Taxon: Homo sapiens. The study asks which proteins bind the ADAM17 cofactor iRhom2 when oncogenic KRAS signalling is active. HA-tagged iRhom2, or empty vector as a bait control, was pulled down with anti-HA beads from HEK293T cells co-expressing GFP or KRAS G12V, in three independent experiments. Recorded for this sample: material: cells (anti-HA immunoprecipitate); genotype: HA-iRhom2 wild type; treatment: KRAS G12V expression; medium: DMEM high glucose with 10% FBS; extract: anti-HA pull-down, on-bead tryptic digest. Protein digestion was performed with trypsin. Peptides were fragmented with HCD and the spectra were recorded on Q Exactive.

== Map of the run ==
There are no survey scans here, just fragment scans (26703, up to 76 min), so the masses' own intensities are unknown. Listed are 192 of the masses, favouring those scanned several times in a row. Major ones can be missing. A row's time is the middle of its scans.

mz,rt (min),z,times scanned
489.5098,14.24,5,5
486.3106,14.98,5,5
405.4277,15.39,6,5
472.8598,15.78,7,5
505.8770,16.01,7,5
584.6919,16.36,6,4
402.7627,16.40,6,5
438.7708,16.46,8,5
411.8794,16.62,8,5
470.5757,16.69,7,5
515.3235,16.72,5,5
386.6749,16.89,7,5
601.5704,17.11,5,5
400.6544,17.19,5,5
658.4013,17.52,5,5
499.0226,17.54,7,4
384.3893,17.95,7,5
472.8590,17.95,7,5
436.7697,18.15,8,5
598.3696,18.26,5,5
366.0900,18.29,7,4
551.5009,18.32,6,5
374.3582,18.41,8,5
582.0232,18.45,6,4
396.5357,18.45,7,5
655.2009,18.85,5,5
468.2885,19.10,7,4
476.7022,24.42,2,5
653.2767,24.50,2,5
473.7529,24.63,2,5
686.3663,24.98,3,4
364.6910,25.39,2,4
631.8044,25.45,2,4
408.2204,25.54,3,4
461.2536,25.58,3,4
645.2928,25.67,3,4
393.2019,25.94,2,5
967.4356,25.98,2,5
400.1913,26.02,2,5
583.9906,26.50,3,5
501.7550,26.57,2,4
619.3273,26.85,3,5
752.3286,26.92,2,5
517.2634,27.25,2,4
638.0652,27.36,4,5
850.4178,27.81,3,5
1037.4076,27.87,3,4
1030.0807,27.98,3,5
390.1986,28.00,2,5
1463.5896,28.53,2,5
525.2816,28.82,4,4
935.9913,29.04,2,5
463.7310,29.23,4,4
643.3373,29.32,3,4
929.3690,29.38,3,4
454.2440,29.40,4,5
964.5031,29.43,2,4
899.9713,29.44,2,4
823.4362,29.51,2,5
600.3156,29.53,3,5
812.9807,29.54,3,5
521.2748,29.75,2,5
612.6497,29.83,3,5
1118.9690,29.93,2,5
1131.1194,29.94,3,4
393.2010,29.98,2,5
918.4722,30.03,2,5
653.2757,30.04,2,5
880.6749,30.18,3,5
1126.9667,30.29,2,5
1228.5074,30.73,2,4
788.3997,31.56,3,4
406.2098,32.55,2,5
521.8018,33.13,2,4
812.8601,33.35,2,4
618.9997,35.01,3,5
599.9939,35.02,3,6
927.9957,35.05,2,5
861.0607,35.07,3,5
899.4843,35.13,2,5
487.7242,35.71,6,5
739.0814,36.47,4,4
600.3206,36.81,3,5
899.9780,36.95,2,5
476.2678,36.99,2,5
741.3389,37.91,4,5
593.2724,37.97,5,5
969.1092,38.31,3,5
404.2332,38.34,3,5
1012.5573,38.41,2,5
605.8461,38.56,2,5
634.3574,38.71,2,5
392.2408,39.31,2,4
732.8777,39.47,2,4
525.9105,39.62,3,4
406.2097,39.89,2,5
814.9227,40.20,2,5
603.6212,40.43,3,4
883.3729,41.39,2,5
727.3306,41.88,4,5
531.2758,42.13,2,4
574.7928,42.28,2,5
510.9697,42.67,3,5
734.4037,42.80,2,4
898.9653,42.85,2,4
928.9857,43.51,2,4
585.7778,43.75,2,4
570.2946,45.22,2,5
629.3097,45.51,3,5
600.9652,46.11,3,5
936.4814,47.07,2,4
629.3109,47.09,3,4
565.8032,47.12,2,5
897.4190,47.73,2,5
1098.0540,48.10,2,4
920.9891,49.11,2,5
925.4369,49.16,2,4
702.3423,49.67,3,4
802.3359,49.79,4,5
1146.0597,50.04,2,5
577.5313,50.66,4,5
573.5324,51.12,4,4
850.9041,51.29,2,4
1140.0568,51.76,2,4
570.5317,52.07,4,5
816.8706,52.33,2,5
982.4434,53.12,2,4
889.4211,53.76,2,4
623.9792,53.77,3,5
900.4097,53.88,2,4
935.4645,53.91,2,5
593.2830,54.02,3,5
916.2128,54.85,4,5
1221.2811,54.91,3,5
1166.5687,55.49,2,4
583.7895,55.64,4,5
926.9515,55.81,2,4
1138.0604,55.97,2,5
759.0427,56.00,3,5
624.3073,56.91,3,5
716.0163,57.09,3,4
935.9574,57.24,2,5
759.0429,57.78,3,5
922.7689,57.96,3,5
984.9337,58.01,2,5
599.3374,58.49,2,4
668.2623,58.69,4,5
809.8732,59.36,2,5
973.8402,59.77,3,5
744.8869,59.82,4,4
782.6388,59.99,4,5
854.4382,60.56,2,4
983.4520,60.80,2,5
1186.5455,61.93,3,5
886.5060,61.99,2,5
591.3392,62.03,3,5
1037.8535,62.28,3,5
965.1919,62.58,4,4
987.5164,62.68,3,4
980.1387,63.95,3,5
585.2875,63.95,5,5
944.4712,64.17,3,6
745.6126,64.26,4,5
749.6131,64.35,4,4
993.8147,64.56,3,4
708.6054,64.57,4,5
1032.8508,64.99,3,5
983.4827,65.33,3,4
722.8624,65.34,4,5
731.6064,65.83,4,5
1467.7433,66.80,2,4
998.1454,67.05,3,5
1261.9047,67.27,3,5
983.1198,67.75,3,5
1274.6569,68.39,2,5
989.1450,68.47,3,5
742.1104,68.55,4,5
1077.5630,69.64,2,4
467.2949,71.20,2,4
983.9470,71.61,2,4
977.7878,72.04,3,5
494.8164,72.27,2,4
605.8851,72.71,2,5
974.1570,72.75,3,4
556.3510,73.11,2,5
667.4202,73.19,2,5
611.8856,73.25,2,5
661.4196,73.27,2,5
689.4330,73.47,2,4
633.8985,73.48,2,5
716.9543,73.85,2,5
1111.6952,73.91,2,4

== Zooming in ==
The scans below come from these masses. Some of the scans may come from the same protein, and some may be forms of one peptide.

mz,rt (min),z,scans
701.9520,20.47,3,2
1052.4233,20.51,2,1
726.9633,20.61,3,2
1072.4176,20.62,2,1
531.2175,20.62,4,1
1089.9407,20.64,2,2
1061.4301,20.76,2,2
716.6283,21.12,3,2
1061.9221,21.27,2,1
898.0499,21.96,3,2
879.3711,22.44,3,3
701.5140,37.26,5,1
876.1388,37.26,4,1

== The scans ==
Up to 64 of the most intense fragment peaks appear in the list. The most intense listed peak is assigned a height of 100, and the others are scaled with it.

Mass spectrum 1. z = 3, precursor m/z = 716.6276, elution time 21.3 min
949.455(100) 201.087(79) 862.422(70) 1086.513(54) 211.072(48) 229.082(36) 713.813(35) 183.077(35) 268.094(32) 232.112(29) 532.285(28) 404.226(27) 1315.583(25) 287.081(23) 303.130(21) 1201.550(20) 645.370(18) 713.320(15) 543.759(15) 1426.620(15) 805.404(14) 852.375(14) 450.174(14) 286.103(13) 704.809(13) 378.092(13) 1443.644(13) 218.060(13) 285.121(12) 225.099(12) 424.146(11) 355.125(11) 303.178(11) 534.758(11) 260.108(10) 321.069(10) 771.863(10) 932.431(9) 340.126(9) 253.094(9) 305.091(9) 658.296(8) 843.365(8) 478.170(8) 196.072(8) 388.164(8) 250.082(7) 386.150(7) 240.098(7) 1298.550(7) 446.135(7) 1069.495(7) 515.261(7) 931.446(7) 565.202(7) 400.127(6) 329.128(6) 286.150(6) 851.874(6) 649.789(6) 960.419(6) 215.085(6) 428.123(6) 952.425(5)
Peptide: [Delta:H(2)C(2)]-DSGC[Carbamidomethyl]C[Carbamidomethyl]VQNDHSGC[Carbamidomethyl]IQTQR 90%
From: Inactive rhomboid protein 2 (RHBDF2, Q6PJF5)
Fragment matches: y2 (303.18), y3 (404.23), y4 (532.29), y5 (645.37), y6 (805.40), y7 (862.42), y8 (949.46), y9 (1086.51), y9++ (543.76), y10 (1201.55), y11 (1315.58), y11++ (658.30), y12 (1443.64), y13++ (771.86), y14++ (851.87), b2 (229.08), b3 (286.10), b4 (446.14), y2-NH3 (286.15), y4-NH3 (515.26), y8-H2O (931.45), y8-NH3 (932.43), y9-NH3 (1069.50), y9-H2O++ (534.76), y11-NH3 (1298.55), y12-NH3 (1426.62), y12-H2O++ (713.32), y12-NH3++ (713.81), y14-NH3++ (843.37), b2-H2O (211.07), b3-H2O (268.09), b4-H2O (428.12), a2 (201.09), int. GC[Carbamidomethyl] (218.06), int. HS (225.10), int. C[Carbamidomethyl]V-CO (232.11), int. DH (253.09), int. C[Carbamidomethyl]V (260.11), int. SGC[Carbamidomethyl]-H2O (287.08), int. SGC[Carbamidomethyl] (305.09), int. C[Carbamidomethyl]C[Carbamidomethyl] (321.07), int. DHS (340.13), int. GC[Carbamidomethyl]C[Carbamidomethyl] (378.09), int. C[Carbamidomethyl]VQ (388.16)

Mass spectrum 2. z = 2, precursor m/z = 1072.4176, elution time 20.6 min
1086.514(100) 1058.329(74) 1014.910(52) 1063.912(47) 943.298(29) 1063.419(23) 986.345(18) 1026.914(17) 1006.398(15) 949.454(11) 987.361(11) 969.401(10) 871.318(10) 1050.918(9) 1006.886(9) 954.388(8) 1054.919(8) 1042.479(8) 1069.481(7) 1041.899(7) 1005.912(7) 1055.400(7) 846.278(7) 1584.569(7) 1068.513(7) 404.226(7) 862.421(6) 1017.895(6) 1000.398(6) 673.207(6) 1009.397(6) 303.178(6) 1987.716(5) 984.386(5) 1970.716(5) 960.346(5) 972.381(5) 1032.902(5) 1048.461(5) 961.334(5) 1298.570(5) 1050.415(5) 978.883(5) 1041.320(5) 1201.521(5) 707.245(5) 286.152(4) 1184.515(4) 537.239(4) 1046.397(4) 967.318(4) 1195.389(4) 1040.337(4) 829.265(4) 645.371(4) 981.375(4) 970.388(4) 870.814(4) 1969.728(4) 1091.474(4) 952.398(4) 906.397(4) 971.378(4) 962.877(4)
Peptide: no confident match

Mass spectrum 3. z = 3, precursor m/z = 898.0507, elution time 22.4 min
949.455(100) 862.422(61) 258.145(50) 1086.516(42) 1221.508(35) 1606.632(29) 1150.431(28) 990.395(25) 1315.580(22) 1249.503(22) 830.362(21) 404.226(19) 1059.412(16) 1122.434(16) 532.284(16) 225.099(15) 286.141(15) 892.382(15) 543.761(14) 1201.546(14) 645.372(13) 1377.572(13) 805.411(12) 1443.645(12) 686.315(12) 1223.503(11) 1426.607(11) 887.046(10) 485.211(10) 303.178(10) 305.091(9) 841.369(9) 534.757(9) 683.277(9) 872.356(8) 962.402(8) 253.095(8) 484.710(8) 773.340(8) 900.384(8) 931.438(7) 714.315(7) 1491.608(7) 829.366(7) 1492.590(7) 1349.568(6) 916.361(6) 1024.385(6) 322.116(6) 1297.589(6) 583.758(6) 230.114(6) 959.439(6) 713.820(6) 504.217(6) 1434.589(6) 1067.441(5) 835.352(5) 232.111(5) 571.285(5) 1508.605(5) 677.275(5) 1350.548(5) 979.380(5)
Against scan 1, the neutral mass is about 544.27 Da heavier. Recurring here: scan 1's y6, y7, y8, y9, y9++, y10, y11 and y12. Shifted by that mass: scan 1's b2 to 773.34 (b6 here), b3 to 830.36 (b7 here), b4 to 990.40 (b8 here).
Peptide: [Carbamidomethyl]-DLERDSGC[Carbamidomethyl]C[Carbamidomethyl]VQNDHSGC[Carbamidomethyl]IQTQR 60%; or D[Carbamidomethyl]LERDSGC[Carbamidomethyl]C[Carbamidomethyl]VQNDHSGC[Carbamidomethyl]IQTQR 10%
These differ only in where the modification sits.
From: Inactive rhomboid protein 2 (RHBDF2, Q6PJF5), if the peptide is right
Fragment matches (first sequence): y2 (303.18), y3 (404.23), y4 (532.28), y5 (645.37), y6 (805.41), y7 (862.42), y8 (949.46), y9 (1086.52), y9++ (543.76), y10 (1201.55), y11 (1315.58), y12 (1443.65), b2 (286.14), b4 (571.29), b5 (686.32), b6 (773.34), b7 (830.36), b8 (990.40), b9 (1150.43), b10 (1249.50), b11 (1377.57), b12 (1491.61), b13 (1606.63), b14++ (872.36), b17++ (1024.39), y8-H2O (931.44), y9-H2O++ (534.76), y11-H2O (1297.59), y12-NH3 (1426.61), y12-NH3++ (713.82), a2 (258.15), a8 (962.40), a9 (1122.43), a10 (1221.51), a11 (1349.57), p-NH3+++ (892.38), int. HS (225.10), int. QT (230.11), int. DH (253.10), int. SGC[Carbamidomethyl] (305.09), y12-NH3++ isotope (714.32)

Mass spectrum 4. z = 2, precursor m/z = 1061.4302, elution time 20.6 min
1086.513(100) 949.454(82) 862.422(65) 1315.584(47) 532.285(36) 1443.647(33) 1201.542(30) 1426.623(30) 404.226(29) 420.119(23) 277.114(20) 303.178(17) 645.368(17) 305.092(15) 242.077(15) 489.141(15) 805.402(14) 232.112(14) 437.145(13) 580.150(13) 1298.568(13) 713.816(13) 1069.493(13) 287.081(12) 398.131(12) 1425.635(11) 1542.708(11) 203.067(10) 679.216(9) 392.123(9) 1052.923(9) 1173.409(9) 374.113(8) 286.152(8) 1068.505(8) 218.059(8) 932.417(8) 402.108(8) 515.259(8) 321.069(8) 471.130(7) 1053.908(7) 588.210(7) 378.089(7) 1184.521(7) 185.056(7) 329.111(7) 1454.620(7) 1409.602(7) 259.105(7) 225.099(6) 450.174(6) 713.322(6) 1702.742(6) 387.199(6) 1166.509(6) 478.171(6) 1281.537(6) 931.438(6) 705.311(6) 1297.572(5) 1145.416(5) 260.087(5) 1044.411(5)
Relative to scan 1, the neutral mass is about 26.02 Da lighter. Shared peaks include that scan's y5, y6, y7, y8, y9, y10, y11 and y12. Moved by the same mass: scan 1's b2 to 203.07, b3 to 260.09, b4 to 420.12.
Peptide: DSGC[Carbamidomethyl]C[Carbamidomethyl]VQNDHSGC[Carbamidomethyl]IQTQR 99%
From: Inactive rhomboid protein 2 (RHBDF2, Q6PJF5)
Fragment matches: y2 (303.18), y3 (404.23), y4 (532.29), y5 (645.37), y6 (805.40), y7 (862.42), y8 (949.45), y9 (1086.51), y10 (1201.54), y11 (1315.58), y12 (1443.65), y13 (1542.71), y14 (1702.74), b2 (203.07), b3 (260.09), b4 (420.12), b5 (580.15), b6 (679.22), b10 (1173.41), y2-NH3 (286.15), y3-NH3 (387.20), y4-NH3 (515.26), y8-H2O (931.44), y9-H2O (1068.51), y9-NH3 (1069.49), y10-NH3 (1184.52), y11-H2O (1297.57), y11-NH3 (1298.57), y12-H2O (1425.64), y12-NH3 (1426.62), y12-H2O++ (713.32), y12-NH3++ (713.82), b2-H2O (185.06), b3-H2O (242.08), b4-H2O (402.11), a4 (392.12), a10 (1145.42), p-NH3++ (1052.92), int. GC[Carbamidomethyl] (218.06), int. HS (225.10), int. SGC[Carbamidomethyl]-H2O (287.08), int. SGC[Carbamidomethyl] (305.09), int. C[Carbamidomethyl]C[Carbamidomethyl] (321.07), int. GC[Carbamidomethyl]C[Carbamidomethyl] (378.09)

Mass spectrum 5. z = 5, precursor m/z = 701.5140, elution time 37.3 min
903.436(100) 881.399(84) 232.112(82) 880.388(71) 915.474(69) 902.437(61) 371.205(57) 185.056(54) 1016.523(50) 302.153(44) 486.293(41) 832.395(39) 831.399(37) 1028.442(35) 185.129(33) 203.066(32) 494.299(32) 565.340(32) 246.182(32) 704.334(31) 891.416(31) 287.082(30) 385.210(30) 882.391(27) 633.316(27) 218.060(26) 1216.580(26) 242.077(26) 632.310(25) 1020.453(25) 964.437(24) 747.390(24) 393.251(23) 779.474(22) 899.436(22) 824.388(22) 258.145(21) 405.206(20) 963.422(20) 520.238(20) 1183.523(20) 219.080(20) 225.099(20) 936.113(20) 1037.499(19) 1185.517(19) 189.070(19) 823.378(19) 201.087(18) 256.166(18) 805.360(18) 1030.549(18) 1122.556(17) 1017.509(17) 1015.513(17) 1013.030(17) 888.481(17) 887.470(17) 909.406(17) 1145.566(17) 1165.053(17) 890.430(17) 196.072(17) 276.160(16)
Peptide: DSGC[Carbamidomethyl]C[Carbamidomethyl]VQNDHSGC[Carbamidomethyl]IQTQRKDC[Carbamidomethyl]SETLATFVK selected as M+2 85%
From: Inactive rhomboid protein 2 (RHBDF2, Q6PJF5)
Fragment matches: y2 (246.18), y3 (393.25), y4 (494.30), y5 (565.34), y7 (779.47), y17++ (1013.03), y20++ (1165.05), b2 (203.07), b2-H2O (185.06), b3-H2O (242.08)

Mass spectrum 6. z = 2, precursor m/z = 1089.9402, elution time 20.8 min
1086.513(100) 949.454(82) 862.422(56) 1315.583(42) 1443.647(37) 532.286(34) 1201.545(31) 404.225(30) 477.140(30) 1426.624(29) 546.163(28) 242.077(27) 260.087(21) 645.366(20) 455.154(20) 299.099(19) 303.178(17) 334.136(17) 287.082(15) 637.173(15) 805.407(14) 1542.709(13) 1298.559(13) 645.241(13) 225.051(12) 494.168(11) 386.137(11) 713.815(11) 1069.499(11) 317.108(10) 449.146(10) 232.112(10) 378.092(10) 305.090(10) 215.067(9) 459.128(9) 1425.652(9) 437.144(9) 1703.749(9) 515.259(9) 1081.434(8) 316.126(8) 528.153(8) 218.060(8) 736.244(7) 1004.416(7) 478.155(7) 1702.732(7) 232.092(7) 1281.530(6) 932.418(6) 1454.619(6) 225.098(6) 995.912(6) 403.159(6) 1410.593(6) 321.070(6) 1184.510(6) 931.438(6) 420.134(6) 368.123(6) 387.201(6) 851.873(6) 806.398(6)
Compared with scan 4, the neutral mass is about 57.02 Da heavier. Recurring here: that scan's y7, y8, y9, y10, y11, y12, y13 and y14. Moved by the same mass: scan 4's b2 to 260.09, b3 to 317.11, b4 to 477.14, b5 to 637.17, b6 to 736.24.
Peptide: [Carbamidomethyl]-DSGC[Carbamidomethyl]C[Carbamidomethyl]VQNDHSGC[Carbamidomethyl]IQTQR 65%; or D[Carbamidomethyl]SGC[Carbamidomethyl]C[Carbamidomethyl]VQNDHSGC[Carbamidomethyl]IQTQR 5%
These differ only in where the modification sits.
From: Inactive rhomboid protein 2 (RHBDF2, Q6PJF5), if the peptide is right
Fragment matches (first sequence): y2 (303.18), y3 (404.23), y4 (532.29), y5 (645.37), y6 (805.41), y7 (862.42), y8 (949.45), y9 (1086.51), y10 (1201.55), y11 (1315.58), y12 (1443.65), y13 (1542.71), y14 (1702.73), y14++ (851.87), b2 (260.09), b3 (317.11), b4 (477.14), b5 (637.17), b6 (736.24), y3-NH3 (387.20), y4-NH3 (515.26), y8-H2O (931.44), y8-NH3 (932.42), y9-NH3 (1069.50), y10-NH3 (1184.51), y11-NH3 (1298.56), y12-NH3 (1426.62), y12-NH3++ (713.82), b2-H2O (242.08), b3-H2O (299.10), b4-H2O (459.13), a2 (232.09), a4 (449.15), p-NH3++ (1081.43), int. GC[Carbamidomethyl] (218.06), int. HS (225.10), int. SGC[Carbamidomethyl]-H2O (287.08), int. SGC[Carbamidomethyl] (305.09), int. C[Carbamidomethyl]C[Carbamidomethyl] (321.07), int. GC[Carbamidomethyl]C[Carbamidomethyl] (378.09), int. C[Carbamidomethyl]C[Carbamidomethyl]V (420.13), y14 isotope (1703.75)

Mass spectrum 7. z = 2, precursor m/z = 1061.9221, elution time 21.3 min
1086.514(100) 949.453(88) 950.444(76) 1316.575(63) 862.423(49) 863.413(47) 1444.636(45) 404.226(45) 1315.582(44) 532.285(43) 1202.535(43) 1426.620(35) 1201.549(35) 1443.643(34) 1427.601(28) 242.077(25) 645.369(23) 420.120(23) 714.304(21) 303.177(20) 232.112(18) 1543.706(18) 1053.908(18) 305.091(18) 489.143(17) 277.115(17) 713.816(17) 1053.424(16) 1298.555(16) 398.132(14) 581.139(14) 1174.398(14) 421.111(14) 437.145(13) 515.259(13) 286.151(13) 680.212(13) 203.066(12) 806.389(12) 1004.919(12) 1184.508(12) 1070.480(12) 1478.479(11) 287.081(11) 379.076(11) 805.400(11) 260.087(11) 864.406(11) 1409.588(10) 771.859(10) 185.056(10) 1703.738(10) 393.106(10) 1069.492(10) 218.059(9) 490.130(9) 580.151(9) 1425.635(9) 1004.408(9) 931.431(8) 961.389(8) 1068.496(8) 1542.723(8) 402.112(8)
Peptide: DSGC[Carbamidomethyl]C[Carbamidomethyl]VQ[Deamidated]NDHSGC[Carbamidomethyl]IQTQR 45%; or DSGC[Carbamidomethyl]C[Carbamidomethyl]VQN[Deamidated]DHSGC[Carbamidomethyl]IQTQR 25%
These differ only in where the modification sits.
From: Inactive rhomboid protein 2 (RHBDF2, Q6PJF5), if the peptide is right
Fragment matches (first sequence): y2 (303.18), y3 (404.23), y4 (532.29), y5 (645.37), y6 (805.40), y7 (862.42), y8 (949.45), y9 (1086.51), y10 (1201.55), y11 (1315.58), y12 (1444.64), y13 (1543.71), y14 (1703.74), y17++ (1004.41), b2 (203.07), b3 (260.09), b4 (420.12), b5 (580.15), b10 (1174.40), b13 (1478.48), y2-NH3 (286.15), y4-NH3 (515.26), y9-H2O (1068.50), y9-NH3 (1069.49), y10-NH3 (1184.51), y11-NH3 (1298.56), y12-H2O (1426.62), y12-NH3 (1427.60), y12-H2O++ (713.82), y12-NH3++ (714.30), b2-H2O (185.06), b3-H2O (242.08), b4-H2O (402.11), int. GC[Carbamidomethyl] (218.06), int. SGC[Carbamidomethyl]-H2O (287.08), int. SGC[Carbamidomethyl] (305.09), y17++ isotope (1004.92), y11 isotope (1316.58)

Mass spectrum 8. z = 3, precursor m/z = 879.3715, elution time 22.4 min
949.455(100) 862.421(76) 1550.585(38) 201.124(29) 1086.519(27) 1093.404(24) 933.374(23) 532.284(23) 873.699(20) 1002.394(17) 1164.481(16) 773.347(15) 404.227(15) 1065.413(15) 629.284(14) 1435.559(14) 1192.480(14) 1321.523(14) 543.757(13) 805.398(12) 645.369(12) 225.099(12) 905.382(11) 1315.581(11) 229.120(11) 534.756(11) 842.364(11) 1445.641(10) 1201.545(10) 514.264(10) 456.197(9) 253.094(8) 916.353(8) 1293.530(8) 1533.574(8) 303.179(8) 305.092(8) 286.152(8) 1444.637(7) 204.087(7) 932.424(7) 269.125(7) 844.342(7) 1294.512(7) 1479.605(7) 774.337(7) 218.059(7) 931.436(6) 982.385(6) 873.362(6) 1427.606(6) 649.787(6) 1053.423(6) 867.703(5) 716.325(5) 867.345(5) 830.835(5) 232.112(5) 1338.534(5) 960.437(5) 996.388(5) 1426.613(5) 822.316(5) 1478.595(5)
Compared with scan 4, this peptide measures about 514.25 Da heavier. Recurring here: scan 4's y4, y5, y6, y7, y8, y9, y10 and y11.
Peptide: DLERDSGC[Carbamidomethyl]C[Carbamidomethyl]VQ[Deamidated]NDHSGC[Carbamidomethyl]IQTQR 95%
From: Inactive rhomboid protein 2 (RHBDF2, Q6PJF5)
Fragment matches: y2 (303.18), y3 (404.23), y4 (532.28), y5 (645.37), y6 (805.40), y7 (862.42), y8 (949.46), y9 (1086.52), y9++ (543.76), y10 (1201.55), y11 (1315.58), y12 (1444.64), b2 (229.12), b4 (514.26), b5 (629.28), b6 (716.33), b7 (773.35), b8 (933.37), b9 (1093.40), b10 (1192.48), b11 (1321.52), b12 (1435.56), b13 (1550.59), b14++ (844.34), b16++ (916.35), y2-NH3 (286.15), y8-H2O (931.44), y8-NH3 (932.42), y9-H2O++ (534.76), y11-NH3++ (649.79), y12-H2O (1426.61), y12-NH3 (1427.61), y18-NH3++ (1053.42), b13-NH3 (1533.57), a2 (201.12), a8 (905.38), a9 (1065.41), a10 (1164.48), a11 (1293.53), p-H2O+++ (873.36), p-NH3+++ (873.70), int. GC[Carbamidomethyl] (218.06), int. HS (225.10), int. DH (253.09), int. SGC[Carbamidomethyl] (305.09), y12 isotope (1445.64)

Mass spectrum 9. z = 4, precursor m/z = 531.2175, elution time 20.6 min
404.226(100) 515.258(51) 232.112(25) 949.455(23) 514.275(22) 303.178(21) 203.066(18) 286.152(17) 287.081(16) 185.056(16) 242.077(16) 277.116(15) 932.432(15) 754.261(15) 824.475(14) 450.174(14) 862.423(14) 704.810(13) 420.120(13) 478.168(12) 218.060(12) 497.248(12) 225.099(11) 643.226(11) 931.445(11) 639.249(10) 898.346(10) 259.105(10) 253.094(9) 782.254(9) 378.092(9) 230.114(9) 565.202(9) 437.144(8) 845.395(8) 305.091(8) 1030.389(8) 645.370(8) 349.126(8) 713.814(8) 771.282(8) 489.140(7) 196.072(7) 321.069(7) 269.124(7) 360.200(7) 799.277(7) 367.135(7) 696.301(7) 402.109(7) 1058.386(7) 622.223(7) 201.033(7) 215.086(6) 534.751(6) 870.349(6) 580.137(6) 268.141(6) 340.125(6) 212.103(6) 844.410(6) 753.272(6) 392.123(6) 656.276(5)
The same neutral mass as scan 4, at another charge and at about the same time. Recurring here: that scan's b2, b4, y2, y3, y5, y7 and y8.
Peptide: DSGC[Carbamidomethyl]C[Carbamidomethyl]VQNDHSGC[Carbamidomethyl]IQTQR 90%
From: Inactive rhomboid protein 2 (RHBDF2, Q6PJF5)
Fragment matches: y2 (303.18), y3 (404.23), y5 (645.37), y7 (862.42), y8 (949.46), b2 (203.07), b4 (420.12), y2-NH3 (286.15), y4-H2O (514.28), y4-NH3 (515.26), y7-H2O (844.41), y7-NH3 (845.40), y8-H2O (931.45), y8-NH3 (932.43), y9-H2O++ (534.75), y12-NH3++ (713.81), b2-H2O (185.06), b3-H2O (242.08), b4-H2O (402.11), a4 (392.12), int. QT-H2O (212.10), int. GC[Carbamidomethyl] (218.06), int. HS (225.10), int. QT (230.11), int. DH (253.09), int. SGC[Carbamidomethyl]-H2O (287.08), int. SGC[Carbamidomethyl] (305.09), int. C[Carbamidomethyl]C[Carbamidomethyl] (321.07), int. DHS (340.13), int. NDH (367.14), int. GC[Carbamidomethyl]C[Carbamidomethyl] (378.09)

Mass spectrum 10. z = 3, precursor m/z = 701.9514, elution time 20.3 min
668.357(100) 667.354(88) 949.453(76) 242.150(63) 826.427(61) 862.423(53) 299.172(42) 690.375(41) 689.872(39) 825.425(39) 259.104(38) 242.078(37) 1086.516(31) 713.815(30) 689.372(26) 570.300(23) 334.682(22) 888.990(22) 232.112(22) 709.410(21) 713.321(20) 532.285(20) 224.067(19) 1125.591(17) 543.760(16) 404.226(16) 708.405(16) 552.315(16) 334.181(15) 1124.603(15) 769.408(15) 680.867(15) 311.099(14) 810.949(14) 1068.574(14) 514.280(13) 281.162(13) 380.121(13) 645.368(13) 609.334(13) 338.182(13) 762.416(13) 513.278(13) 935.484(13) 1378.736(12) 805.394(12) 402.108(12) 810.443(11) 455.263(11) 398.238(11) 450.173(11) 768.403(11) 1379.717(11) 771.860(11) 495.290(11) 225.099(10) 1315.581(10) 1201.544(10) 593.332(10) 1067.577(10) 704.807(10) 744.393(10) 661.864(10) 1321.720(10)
Against scan 9, this peptide measures about 18.01 Da lighter. Shared peaks include that scan's y3, y5, y7 and y8. Moved by the same mass: that scan's b4 to 402.11.
Peptide: D[Dehydrated]SGC[Carbamidomethyl]C[Carbamidomethyl]VQNDHSGC[Carbamidomethyl]IQTQR 70%; or DS[Dehydrated]GC[Carbamidomethyl]C[Carbamidomethyl]VQNDHSGC[Carbamidomethyl]IQTQR 15%
These differ only in where the modification sits.
From: Inactive rhomboid protein 2 (RHBDF2, Q6PJF5)
Fragment matches (first sequence): y3 (404.23), y4 (532.29), y5 (645.37), y6 (805.39), y7 (862.42), y8 (949.45), y9 (1086.52), y9++ (543.76), y10 (1201.54), y11 (1315.58), y13++ (771.86), b3 (242.08), b4 (402.11), y12-H2O++ (713.32), y12-NH3++ (713.82), b3-H2O (224.07)

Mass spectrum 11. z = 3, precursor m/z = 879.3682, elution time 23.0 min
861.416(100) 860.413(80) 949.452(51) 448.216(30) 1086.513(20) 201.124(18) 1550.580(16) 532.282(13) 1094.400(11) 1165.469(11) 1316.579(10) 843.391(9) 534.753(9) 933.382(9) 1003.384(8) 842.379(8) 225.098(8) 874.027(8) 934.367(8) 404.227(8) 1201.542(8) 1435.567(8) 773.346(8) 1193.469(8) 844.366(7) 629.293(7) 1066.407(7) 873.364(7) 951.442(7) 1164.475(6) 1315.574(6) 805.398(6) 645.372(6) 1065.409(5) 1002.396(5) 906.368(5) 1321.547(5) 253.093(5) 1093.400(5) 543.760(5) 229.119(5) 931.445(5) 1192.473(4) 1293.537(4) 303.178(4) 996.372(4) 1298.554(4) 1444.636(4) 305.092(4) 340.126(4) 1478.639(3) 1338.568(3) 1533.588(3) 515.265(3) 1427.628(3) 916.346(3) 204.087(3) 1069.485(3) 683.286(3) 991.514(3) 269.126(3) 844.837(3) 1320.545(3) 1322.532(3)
The same precursor as scan 8. A modification may sit on another residue here, which would move the fragments between the two sites. The peaks in common include scan 8's y4, y5, y6, y8, y9, y9++, y10 and y12.
Peptide: DLERDSGC[Carbamidomethyl]C[Carbamidomethyl]VQN[Deamidated]DHSGC[Carbamidomethyl]IQTQR 80%; or DLERDSGC[Carbamidomethyl]C[Carbamidomethyl]VQ[Deamidated]NDHSGC[Carbamidomethyl]IQTQR 20%
These differ only in where the modification sits.
From: Inactive rhomboid protein 2 (RHBDF2, Q6PJF5)
Fragment matches (first sequence): y2 (303.18), y3 (404.23), y4 (532.28), y5 (645.37), y6 (805.40), y8 (949.45), y9 (1086.51), y9++ (543.76), y10 (1201.54), y11 (1316.58), y12 (1444.64), b2 (229.12), b5 (629.29), b7 (773.35), b8 (933.38), b9 (1093.40), b10 (1192.47), b11 (1320.55), b12 (1435.57), b13 (1550.58), b16++ (916.35), b17++ (996.37), y4-NH3 (515.27), y8-H2O (931.45), y9-NH3 (1069.49), y9-H2O++ (534.75), y11-H2O (1298.55), b13-NH3 (1533.59), a2 (201.12), a9 (1065.41), a10 (1164.48), p-H2O+++ (873.36), int. SGC[Carbamidomethyl] (305.09), int. DHS (340.13), a9 isotope (1066.41)

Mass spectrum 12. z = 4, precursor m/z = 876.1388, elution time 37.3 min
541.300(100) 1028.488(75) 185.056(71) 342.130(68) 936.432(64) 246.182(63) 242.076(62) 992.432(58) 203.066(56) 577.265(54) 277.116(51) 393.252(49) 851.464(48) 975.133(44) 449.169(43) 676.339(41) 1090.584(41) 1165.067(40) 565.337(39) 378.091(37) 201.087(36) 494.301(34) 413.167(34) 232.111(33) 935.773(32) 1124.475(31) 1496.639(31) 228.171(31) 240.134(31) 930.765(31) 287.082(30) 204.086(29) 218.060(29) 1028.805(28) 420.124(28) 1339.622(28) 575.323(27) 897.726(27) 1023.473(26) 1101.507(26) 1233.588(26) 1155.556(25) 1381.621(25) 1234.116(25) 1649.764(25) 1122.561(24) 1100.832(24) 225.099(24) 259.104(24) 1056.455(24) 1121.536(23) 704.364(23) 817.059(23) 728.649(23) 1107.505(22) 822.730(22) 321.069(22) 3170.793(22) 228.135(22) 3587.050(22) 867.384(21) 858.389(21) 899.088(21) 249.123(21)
Peptide: DSGC[Carbamidomethyl]C[Carbamidomethyl]VQNDHSGC[Carbamidomethyl]IQTQRKDC[Carbamidomethyl]SETLATFVK 90%
From: Inactive rhomboid protein 2 (RHBDF2, Q6PJF5)
Fragment matches: y2 (246.18), y3 (393.25), y4 (494.30), y5 (565.34), y10 (1155.56), y19++ (1121.54), y20++ (1165.07), y21++ (1233.59), y21+++ (822.73), y23+++ (899.09), b2 (203.07), b4 (420.12), y2-H2O (228.17), y23-NH3++ (1339.62), b2-H2O (185.06), b3-H2O (242.08), int. GC[Carbamidomethyl]C[Carbamidomethyl] (378.09)

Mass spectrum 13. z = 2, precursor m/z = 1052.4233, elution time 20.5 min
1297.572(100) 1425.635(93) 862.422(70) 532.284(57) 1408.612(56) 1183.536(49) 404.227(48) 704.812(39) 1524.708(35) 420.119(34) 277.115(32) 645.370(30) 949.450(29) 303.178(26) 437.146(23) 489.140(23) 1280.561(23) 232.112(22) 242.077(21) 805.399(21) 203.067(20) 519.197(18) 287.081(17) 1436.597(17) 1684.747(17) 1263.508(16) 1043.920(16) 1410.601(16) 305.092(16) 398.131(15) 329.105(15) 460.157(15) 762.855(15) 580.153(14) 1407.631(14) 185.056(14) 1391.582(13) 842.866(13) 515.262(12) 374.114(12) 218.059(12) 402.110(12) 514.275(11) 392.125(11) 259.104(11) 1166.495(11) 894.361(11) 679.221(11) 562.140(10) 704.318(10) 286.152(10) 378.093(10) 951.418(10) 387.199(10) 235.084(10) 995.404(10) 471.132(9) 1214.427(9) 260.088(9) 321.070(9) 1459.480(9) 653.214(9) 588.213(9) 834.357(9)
Relative to scan 9, this peptide measures about 18.01 Da lighter. Recurring here: that scan's b2, b4, y2, y3, y5, y7 and y8.
Peptide: DSGC[Carbamidomethyl]C[Carbamidomethyl]VQND[Dehydrated]HSGC[Carbamidomethyl]IQTQR 85%
From: Inactive rhomboid protein 2 (RHBDF2, Q6PJF5)
Fragment matches: y2 (303.18), y3 (404.23), y4 (532.28), y5 (645.37), y6 (805.40), y7 (862.42), y8 (949.45), y10 (1183.54), y11 (1297.57), y12 (1425.64), y13 (1524.71), y13++ (762.86), y14 (1684.75), y14++ (842.87), b2 (203.07), b3 (260.09), b4 (420.12), b5 (580.15), b6 (679.22), b13 (1459.48), y2-NH3 (286.15), y3-NH3 (387.20), y4-H2O (514.28), y4-NH3 (515.26), y10-NH3 (1166.50), y12-H2O (1407.63), y12-NH3 (1408.61), y12-H2O++ (704.32), y12-NH3++ (704.81), y14-NH3++ (834.36), b2-H2O (185.06), b3-H2O (242.08), b4-H2O (402.11), b5-H2O (562.14), a4 (392.13), p-NH3++ (1043.92), int. GC[Carbamidomethyl] (218.06), int. D[Dehydrated]H (235.08), int. SGC[Carbamidomethyl]-H2O (287.08), int. SGC[Carbamidomethyl] (305.09), int. C[Carbamidomethyl]C[Carbamidomethyl] (321.07), int. GC[Carbamidomethyl]C[Carbamidomethyl] (378.09)

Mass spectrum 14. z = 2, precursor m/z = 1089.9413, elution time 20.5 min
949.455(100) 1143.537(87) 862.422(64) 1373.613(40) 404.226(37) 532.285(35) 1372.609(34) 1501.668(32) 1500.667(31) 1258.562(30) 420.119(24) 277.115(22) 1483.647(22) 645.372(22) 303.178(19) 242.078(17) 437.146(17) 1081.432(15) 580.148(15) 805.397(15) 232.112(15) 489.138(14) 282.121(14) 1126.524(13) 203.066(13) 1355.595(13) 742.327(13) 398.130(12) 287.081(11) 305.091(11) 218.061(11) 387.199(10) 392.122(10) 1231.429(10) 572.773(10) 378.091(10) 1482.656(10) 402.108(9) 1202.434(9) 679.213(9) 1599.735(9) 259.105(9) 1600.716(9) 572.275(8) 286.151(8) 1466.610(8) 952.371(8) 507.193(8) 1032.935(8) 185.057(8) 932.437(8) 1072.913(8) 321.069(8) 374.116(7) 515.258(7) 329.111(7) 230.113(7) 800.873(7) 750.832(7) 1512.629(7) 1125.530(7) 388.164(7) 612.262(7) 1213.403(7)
Compared with scan 4, this peptide measures about 57.02 Da heavier. The peaks in common include that scan's b6, y2, y3, y4, y5, y6, y7 and y8. Shifted by that mass: scan 4's y9 to 1143.54, y10 to 1258.56, y11 to 1372.61, y12 to 1500.67, y13 to 1599.74.
Peptide: DSGC[Carbamidomethyl]C[Carbamidomethyl]VQNDH[Carbamidomethyl]SGC[Carbamidomethyl]IQTQR 90%
From: Inactive rhomboid protein 2 (RHBDF2, Q6PJF5)
Fragment matches: y2 (303.18), y3 (404.23), y4 (532.29), y5 (645.37), y6 (805.40), y7 (862.42), y8 (949.46), y9 (1143.54), y9++ (572.28), y10 (1258.56), y11 (1372.61), y12 (1500.67), y12++ (750.83), y13 (1599.74), b2 (203.07), b4 (420.12), b5 (580.15), b6 (679.21), y2-NH3 (286.15), y3-NH3 (387.20), y4-NH3 (515.26), y8-NH3 (932.44), y9-H2O (1125.53), y12-H2O (1482.66), y12-NH3 (1483.65), y12-NH3++ (742.33), b2-H2O (185.06), b3-H2O (242.08), b4-H2O (402.11), b10-NH3 (1213.40), a4 (392.12), p-NH3++ (1081.43), int. GC[Carbamidomethyl] (218.06), int. QT (230.11), int. H[Carbamidomethyl]S (282.12), int. SGC[Carbamidomethyl]-H2O (287.08), int. SGC[Carbamidomethyl] (305.09), int. C[Carbamidomethyl]C[Carbamidomethyl] (321.07), int. GC[Carbamidomethyl]C[Carbamidomethyl] (378.09), int. C[Carbamidomethyl]VQ (388.16), y9++ isotope (572.77), y11 isotope (1373.61), y12 isotope (1501.67)

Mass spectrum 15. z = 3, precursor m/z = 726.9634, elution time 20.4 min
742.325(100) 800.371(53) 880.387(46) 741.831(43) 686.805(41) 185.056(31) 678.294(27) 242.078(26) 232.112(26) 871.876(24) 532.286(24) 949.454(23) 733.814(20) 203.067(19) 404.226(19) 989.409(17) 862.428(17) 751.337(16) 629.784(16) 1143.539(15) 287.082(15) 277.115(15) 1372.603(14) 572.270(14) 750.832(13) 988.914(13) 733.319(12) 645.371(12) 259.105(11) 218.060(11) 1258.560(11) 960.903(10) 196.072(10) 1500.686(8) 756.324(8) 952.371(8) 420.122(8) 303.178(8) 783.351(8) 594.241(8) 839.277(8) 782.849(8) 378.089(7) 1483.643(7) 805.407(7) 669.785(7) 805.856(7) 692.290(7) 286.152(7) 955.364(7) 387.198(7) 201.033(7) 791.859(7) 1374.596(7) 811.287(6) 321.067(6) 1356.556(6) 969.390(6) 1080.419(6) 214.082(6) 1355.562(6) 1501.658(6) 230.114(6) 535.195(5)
Same neutral mass as scan 14, in a different charge state and at about the same time. The peaks in common include that scan's y7, y8, y9, y9++, y10, y11, y12 and y12++.
Peptide: DSGC[Carbamidomethyl]C[Carbamidomethyl]VQNDH[Carbamidomethyl]SGC[Carbamidomethyl]IQTQR 90%
From: Inactive rhomboid protein 2 (RHBDF2, Q6PJF5)
Fragment matches: y2 (303.18), y3 (404.23), y4 (532.29), y5 (645.37), y6 (805.41), y7 (862.43), y8 (949.45), y9 (1143.54), y9++ (572.27), y10 (1258.56), y10++ (629.78), y11 (1372.60), y11++ (686.81), y12 (1500.69), y12++ (750.83), y13++ (800.37), y14++ (880.39), y16++ (988.91), b2 (203.07), b4 (420.12), y2-NH3 (286.15), y3-NH3 (387.20), y11-NH3 (1355.56), y11-NH3++ (678.29), y12-NH3 (1483.64), y12-H2O++ (741.83), y12-NH3++ (742.33), y13-NH3++ (791.86), y14-NH3++ (871.88), b2-H2O (185.06), b3-H2O (242.08), int. GC[Carbamidomethyl] (218.06), int. QT (230.11), int. C[Carbamidomethyl]C[Carbamidomethyl] (321.07), int. GC[Carbamidomethyl]C[Carbamidomethyl] (378.09), y12++ isotope (751.34), y16++ isotope (989.41), y11-NH3 isotope (1356.56)

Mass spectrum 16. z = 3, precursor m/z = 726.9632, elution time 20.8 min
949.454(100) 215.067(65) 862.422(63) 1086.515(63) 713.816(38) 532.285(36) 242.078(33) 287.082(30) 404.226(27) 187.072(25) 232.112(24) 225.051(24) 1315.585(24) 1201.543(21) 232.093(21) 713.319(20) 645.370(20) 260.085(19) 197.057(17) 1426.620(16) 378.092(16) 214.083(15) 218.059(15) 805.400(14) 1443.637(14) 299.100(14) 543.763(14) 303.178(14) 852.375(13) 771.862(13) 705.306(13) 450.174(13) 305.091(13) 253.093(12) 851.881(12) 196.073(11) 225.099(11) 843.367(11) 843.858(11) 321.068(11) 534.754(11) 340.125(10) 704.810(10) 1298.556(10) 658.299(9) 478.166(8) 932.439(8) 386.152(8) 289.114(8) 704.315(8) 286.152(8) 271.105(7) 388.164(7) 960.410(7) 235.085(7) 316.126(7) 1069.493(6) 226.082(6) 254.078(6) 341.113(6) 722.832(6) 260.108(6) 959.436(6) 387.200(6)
Same neutral mass as scan 14, at another charge and at about the same time. A modification may sit on another residue here, which would move the fragments between the two sites. Recurring here: that scan's y2, y3, y4, y5, y6, y7 and y8.
Peptide: [Carbamidomethyl]-DSGC[Carbamidomethyl]C[Carbamidomethyl]VQNDHSGC[Carbamidomethyl]IQTQR 65%; or D[Carbamidomethyl]SGC[Carbamidomethyl]C[Carbamidomethyl]VQNDHSGC[Carbamidomethyl]IQTQR 10%
These differ only in where the modification sits.
From: Inactive rhomboid protein 2 (RHBDF2, Q6PJF5), if the peptide is right
Fragment matches (first sequence): y2 (303.18), y3 (404.23), y4 (532.29), y5 (645.37), y6 (805.40), y7 (862.42), y8 (949.45), y9 (1086.52), y9++ (543.76), y10 (1201.54), y11 (1315.59), y11++ (658.30), y12 (1443.64), y13++ (771.86), y14++ (851.88), y16++ (960.41), b2 (260.09), y2-NH3 (286.15), y3-NH3 (387.20), y9-NH3 (1069.49), y9-H2O++ (534.75), y11-NH3 (1298.56), y12-NH3 (1426.62), y12-H2O++ (713.32), y12-NH3++ (713.82), y14-NH3++ (843.37), b2-H2O (242.08), b3-H2O (299.10), a2 (232.09), a3 (289.11), int. GC[Carbamidomethyl] (218.06), int. HS (225.10), int. C[Carbamidomethyl]V-CO (232.11), int. DH (253.09), int. C[Carbamidomethyl]V (260.11), int. SGC[Carbamidomethyl]-H2O (287.08), int. SGC[Carbamidomethyl] (305.09), int. C[Carbamidomethyl]C[Carbamidomethyl] (321.07), int. DHS (340.13), int. GC[Carbamidomethyl]C[Carbamidomethyl] (378.09), int. C[Carbamidomethyl]VQ (388.16)

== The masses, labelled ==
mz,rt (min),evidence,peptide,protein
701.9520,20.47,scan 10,D[Dehydrated]SGC[Carbamidomethyl]C[Carbamidomethyl]VQNDHSGC[Carbamidomethyl]IQTQR (site uncertain),RHBDF2
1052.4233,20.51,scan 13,DSGC[Carbamidomethyl]C[Carbamidomethyl]VQND[Dehydrated]HSGC[Carbamidomethyl]IQTQR,RHBDF2
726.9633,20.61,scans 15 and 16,DSGC[Carbamidomethyl]C[Carbamidomethyl]VQNDH[Carbamidomethyl]SGC[Carbamidomethyl]IQTQR,RHBDF2
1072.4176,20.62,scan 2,unknown,-
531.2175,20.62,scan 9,DSGC[Carbamidomethyl]C[Carbamidomethyl]VQNDHSGC[Carbamidomethyl]IQTQR,RHBDF2
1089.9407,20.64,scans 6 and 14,DSGC[Carbamidomethyl]C[Carbamidomethyl]VQNDH[Carbamidomethyl]SGC[Carbamidomethyl]IQTQR,RHBDF2
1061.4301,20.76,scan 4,DSGC[Carbamidomethyl]C[Carbamidomethyl]VQNDHSGC[Carbamidomethyl]IQTQR,RHBDF2
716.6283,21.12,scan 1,[Delta:H(2)C(2)]-DSGC[Carbamidomethyl]C[Carbamidomethyl]VQNDHSGC[Carbamidomethyl]IQTQR,RHBDF2
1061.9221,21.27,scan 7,DSGC[Carbamidomethyl]C[Carbamidomethyl]VQ[Deamidated]NDHSGC[Carbamidomethyl]IQTQR (only a guess),"RHBDF2, if the peptide is right"
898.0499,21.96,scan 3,[Carbamidomethyl]-DLERDSGC[Carbamidomethyl]C[Carbamidomethyl]VQNDHSGC[Carbamidomethyl]IQTQR (uncertain),"RHBDF2, if the peptide is right"
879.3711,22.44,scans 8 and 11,DLERDSGC[Carbamidomethyl]C[Carbamidomethyl]VQ[Deamidated]NDHSGC[Carbamidomethyl]IQTQR,RHBDF2
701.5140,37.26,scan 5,DSGC[Carbamidomethyl]C[Carbamidomethyl]VQNDHSGC[Carbamidomethyl]IQTQRKDC[Carbamidomethyl]SETLATFVK selected as M+2,RHBDF2
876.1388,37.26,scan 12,DSGC[Carbamidomethyl]C[Carbamidomethyl]VQNDHSGC[Carbamidomethyl]IQTQRKDC[Carbamidomethyl]SETLATFVK,RHBDF2

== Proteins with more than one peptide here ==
- Scans 1, 4, 5, 8, 9, 10, 11, 12, 13, 14 and 15: 3 peptides of Inactive rhomboid protein 2 (RHBDF2, Q6PJF5). These scans cover residues 492-525 of its 856 residues. Scans 3, 6, 7 and 16 may belong here too.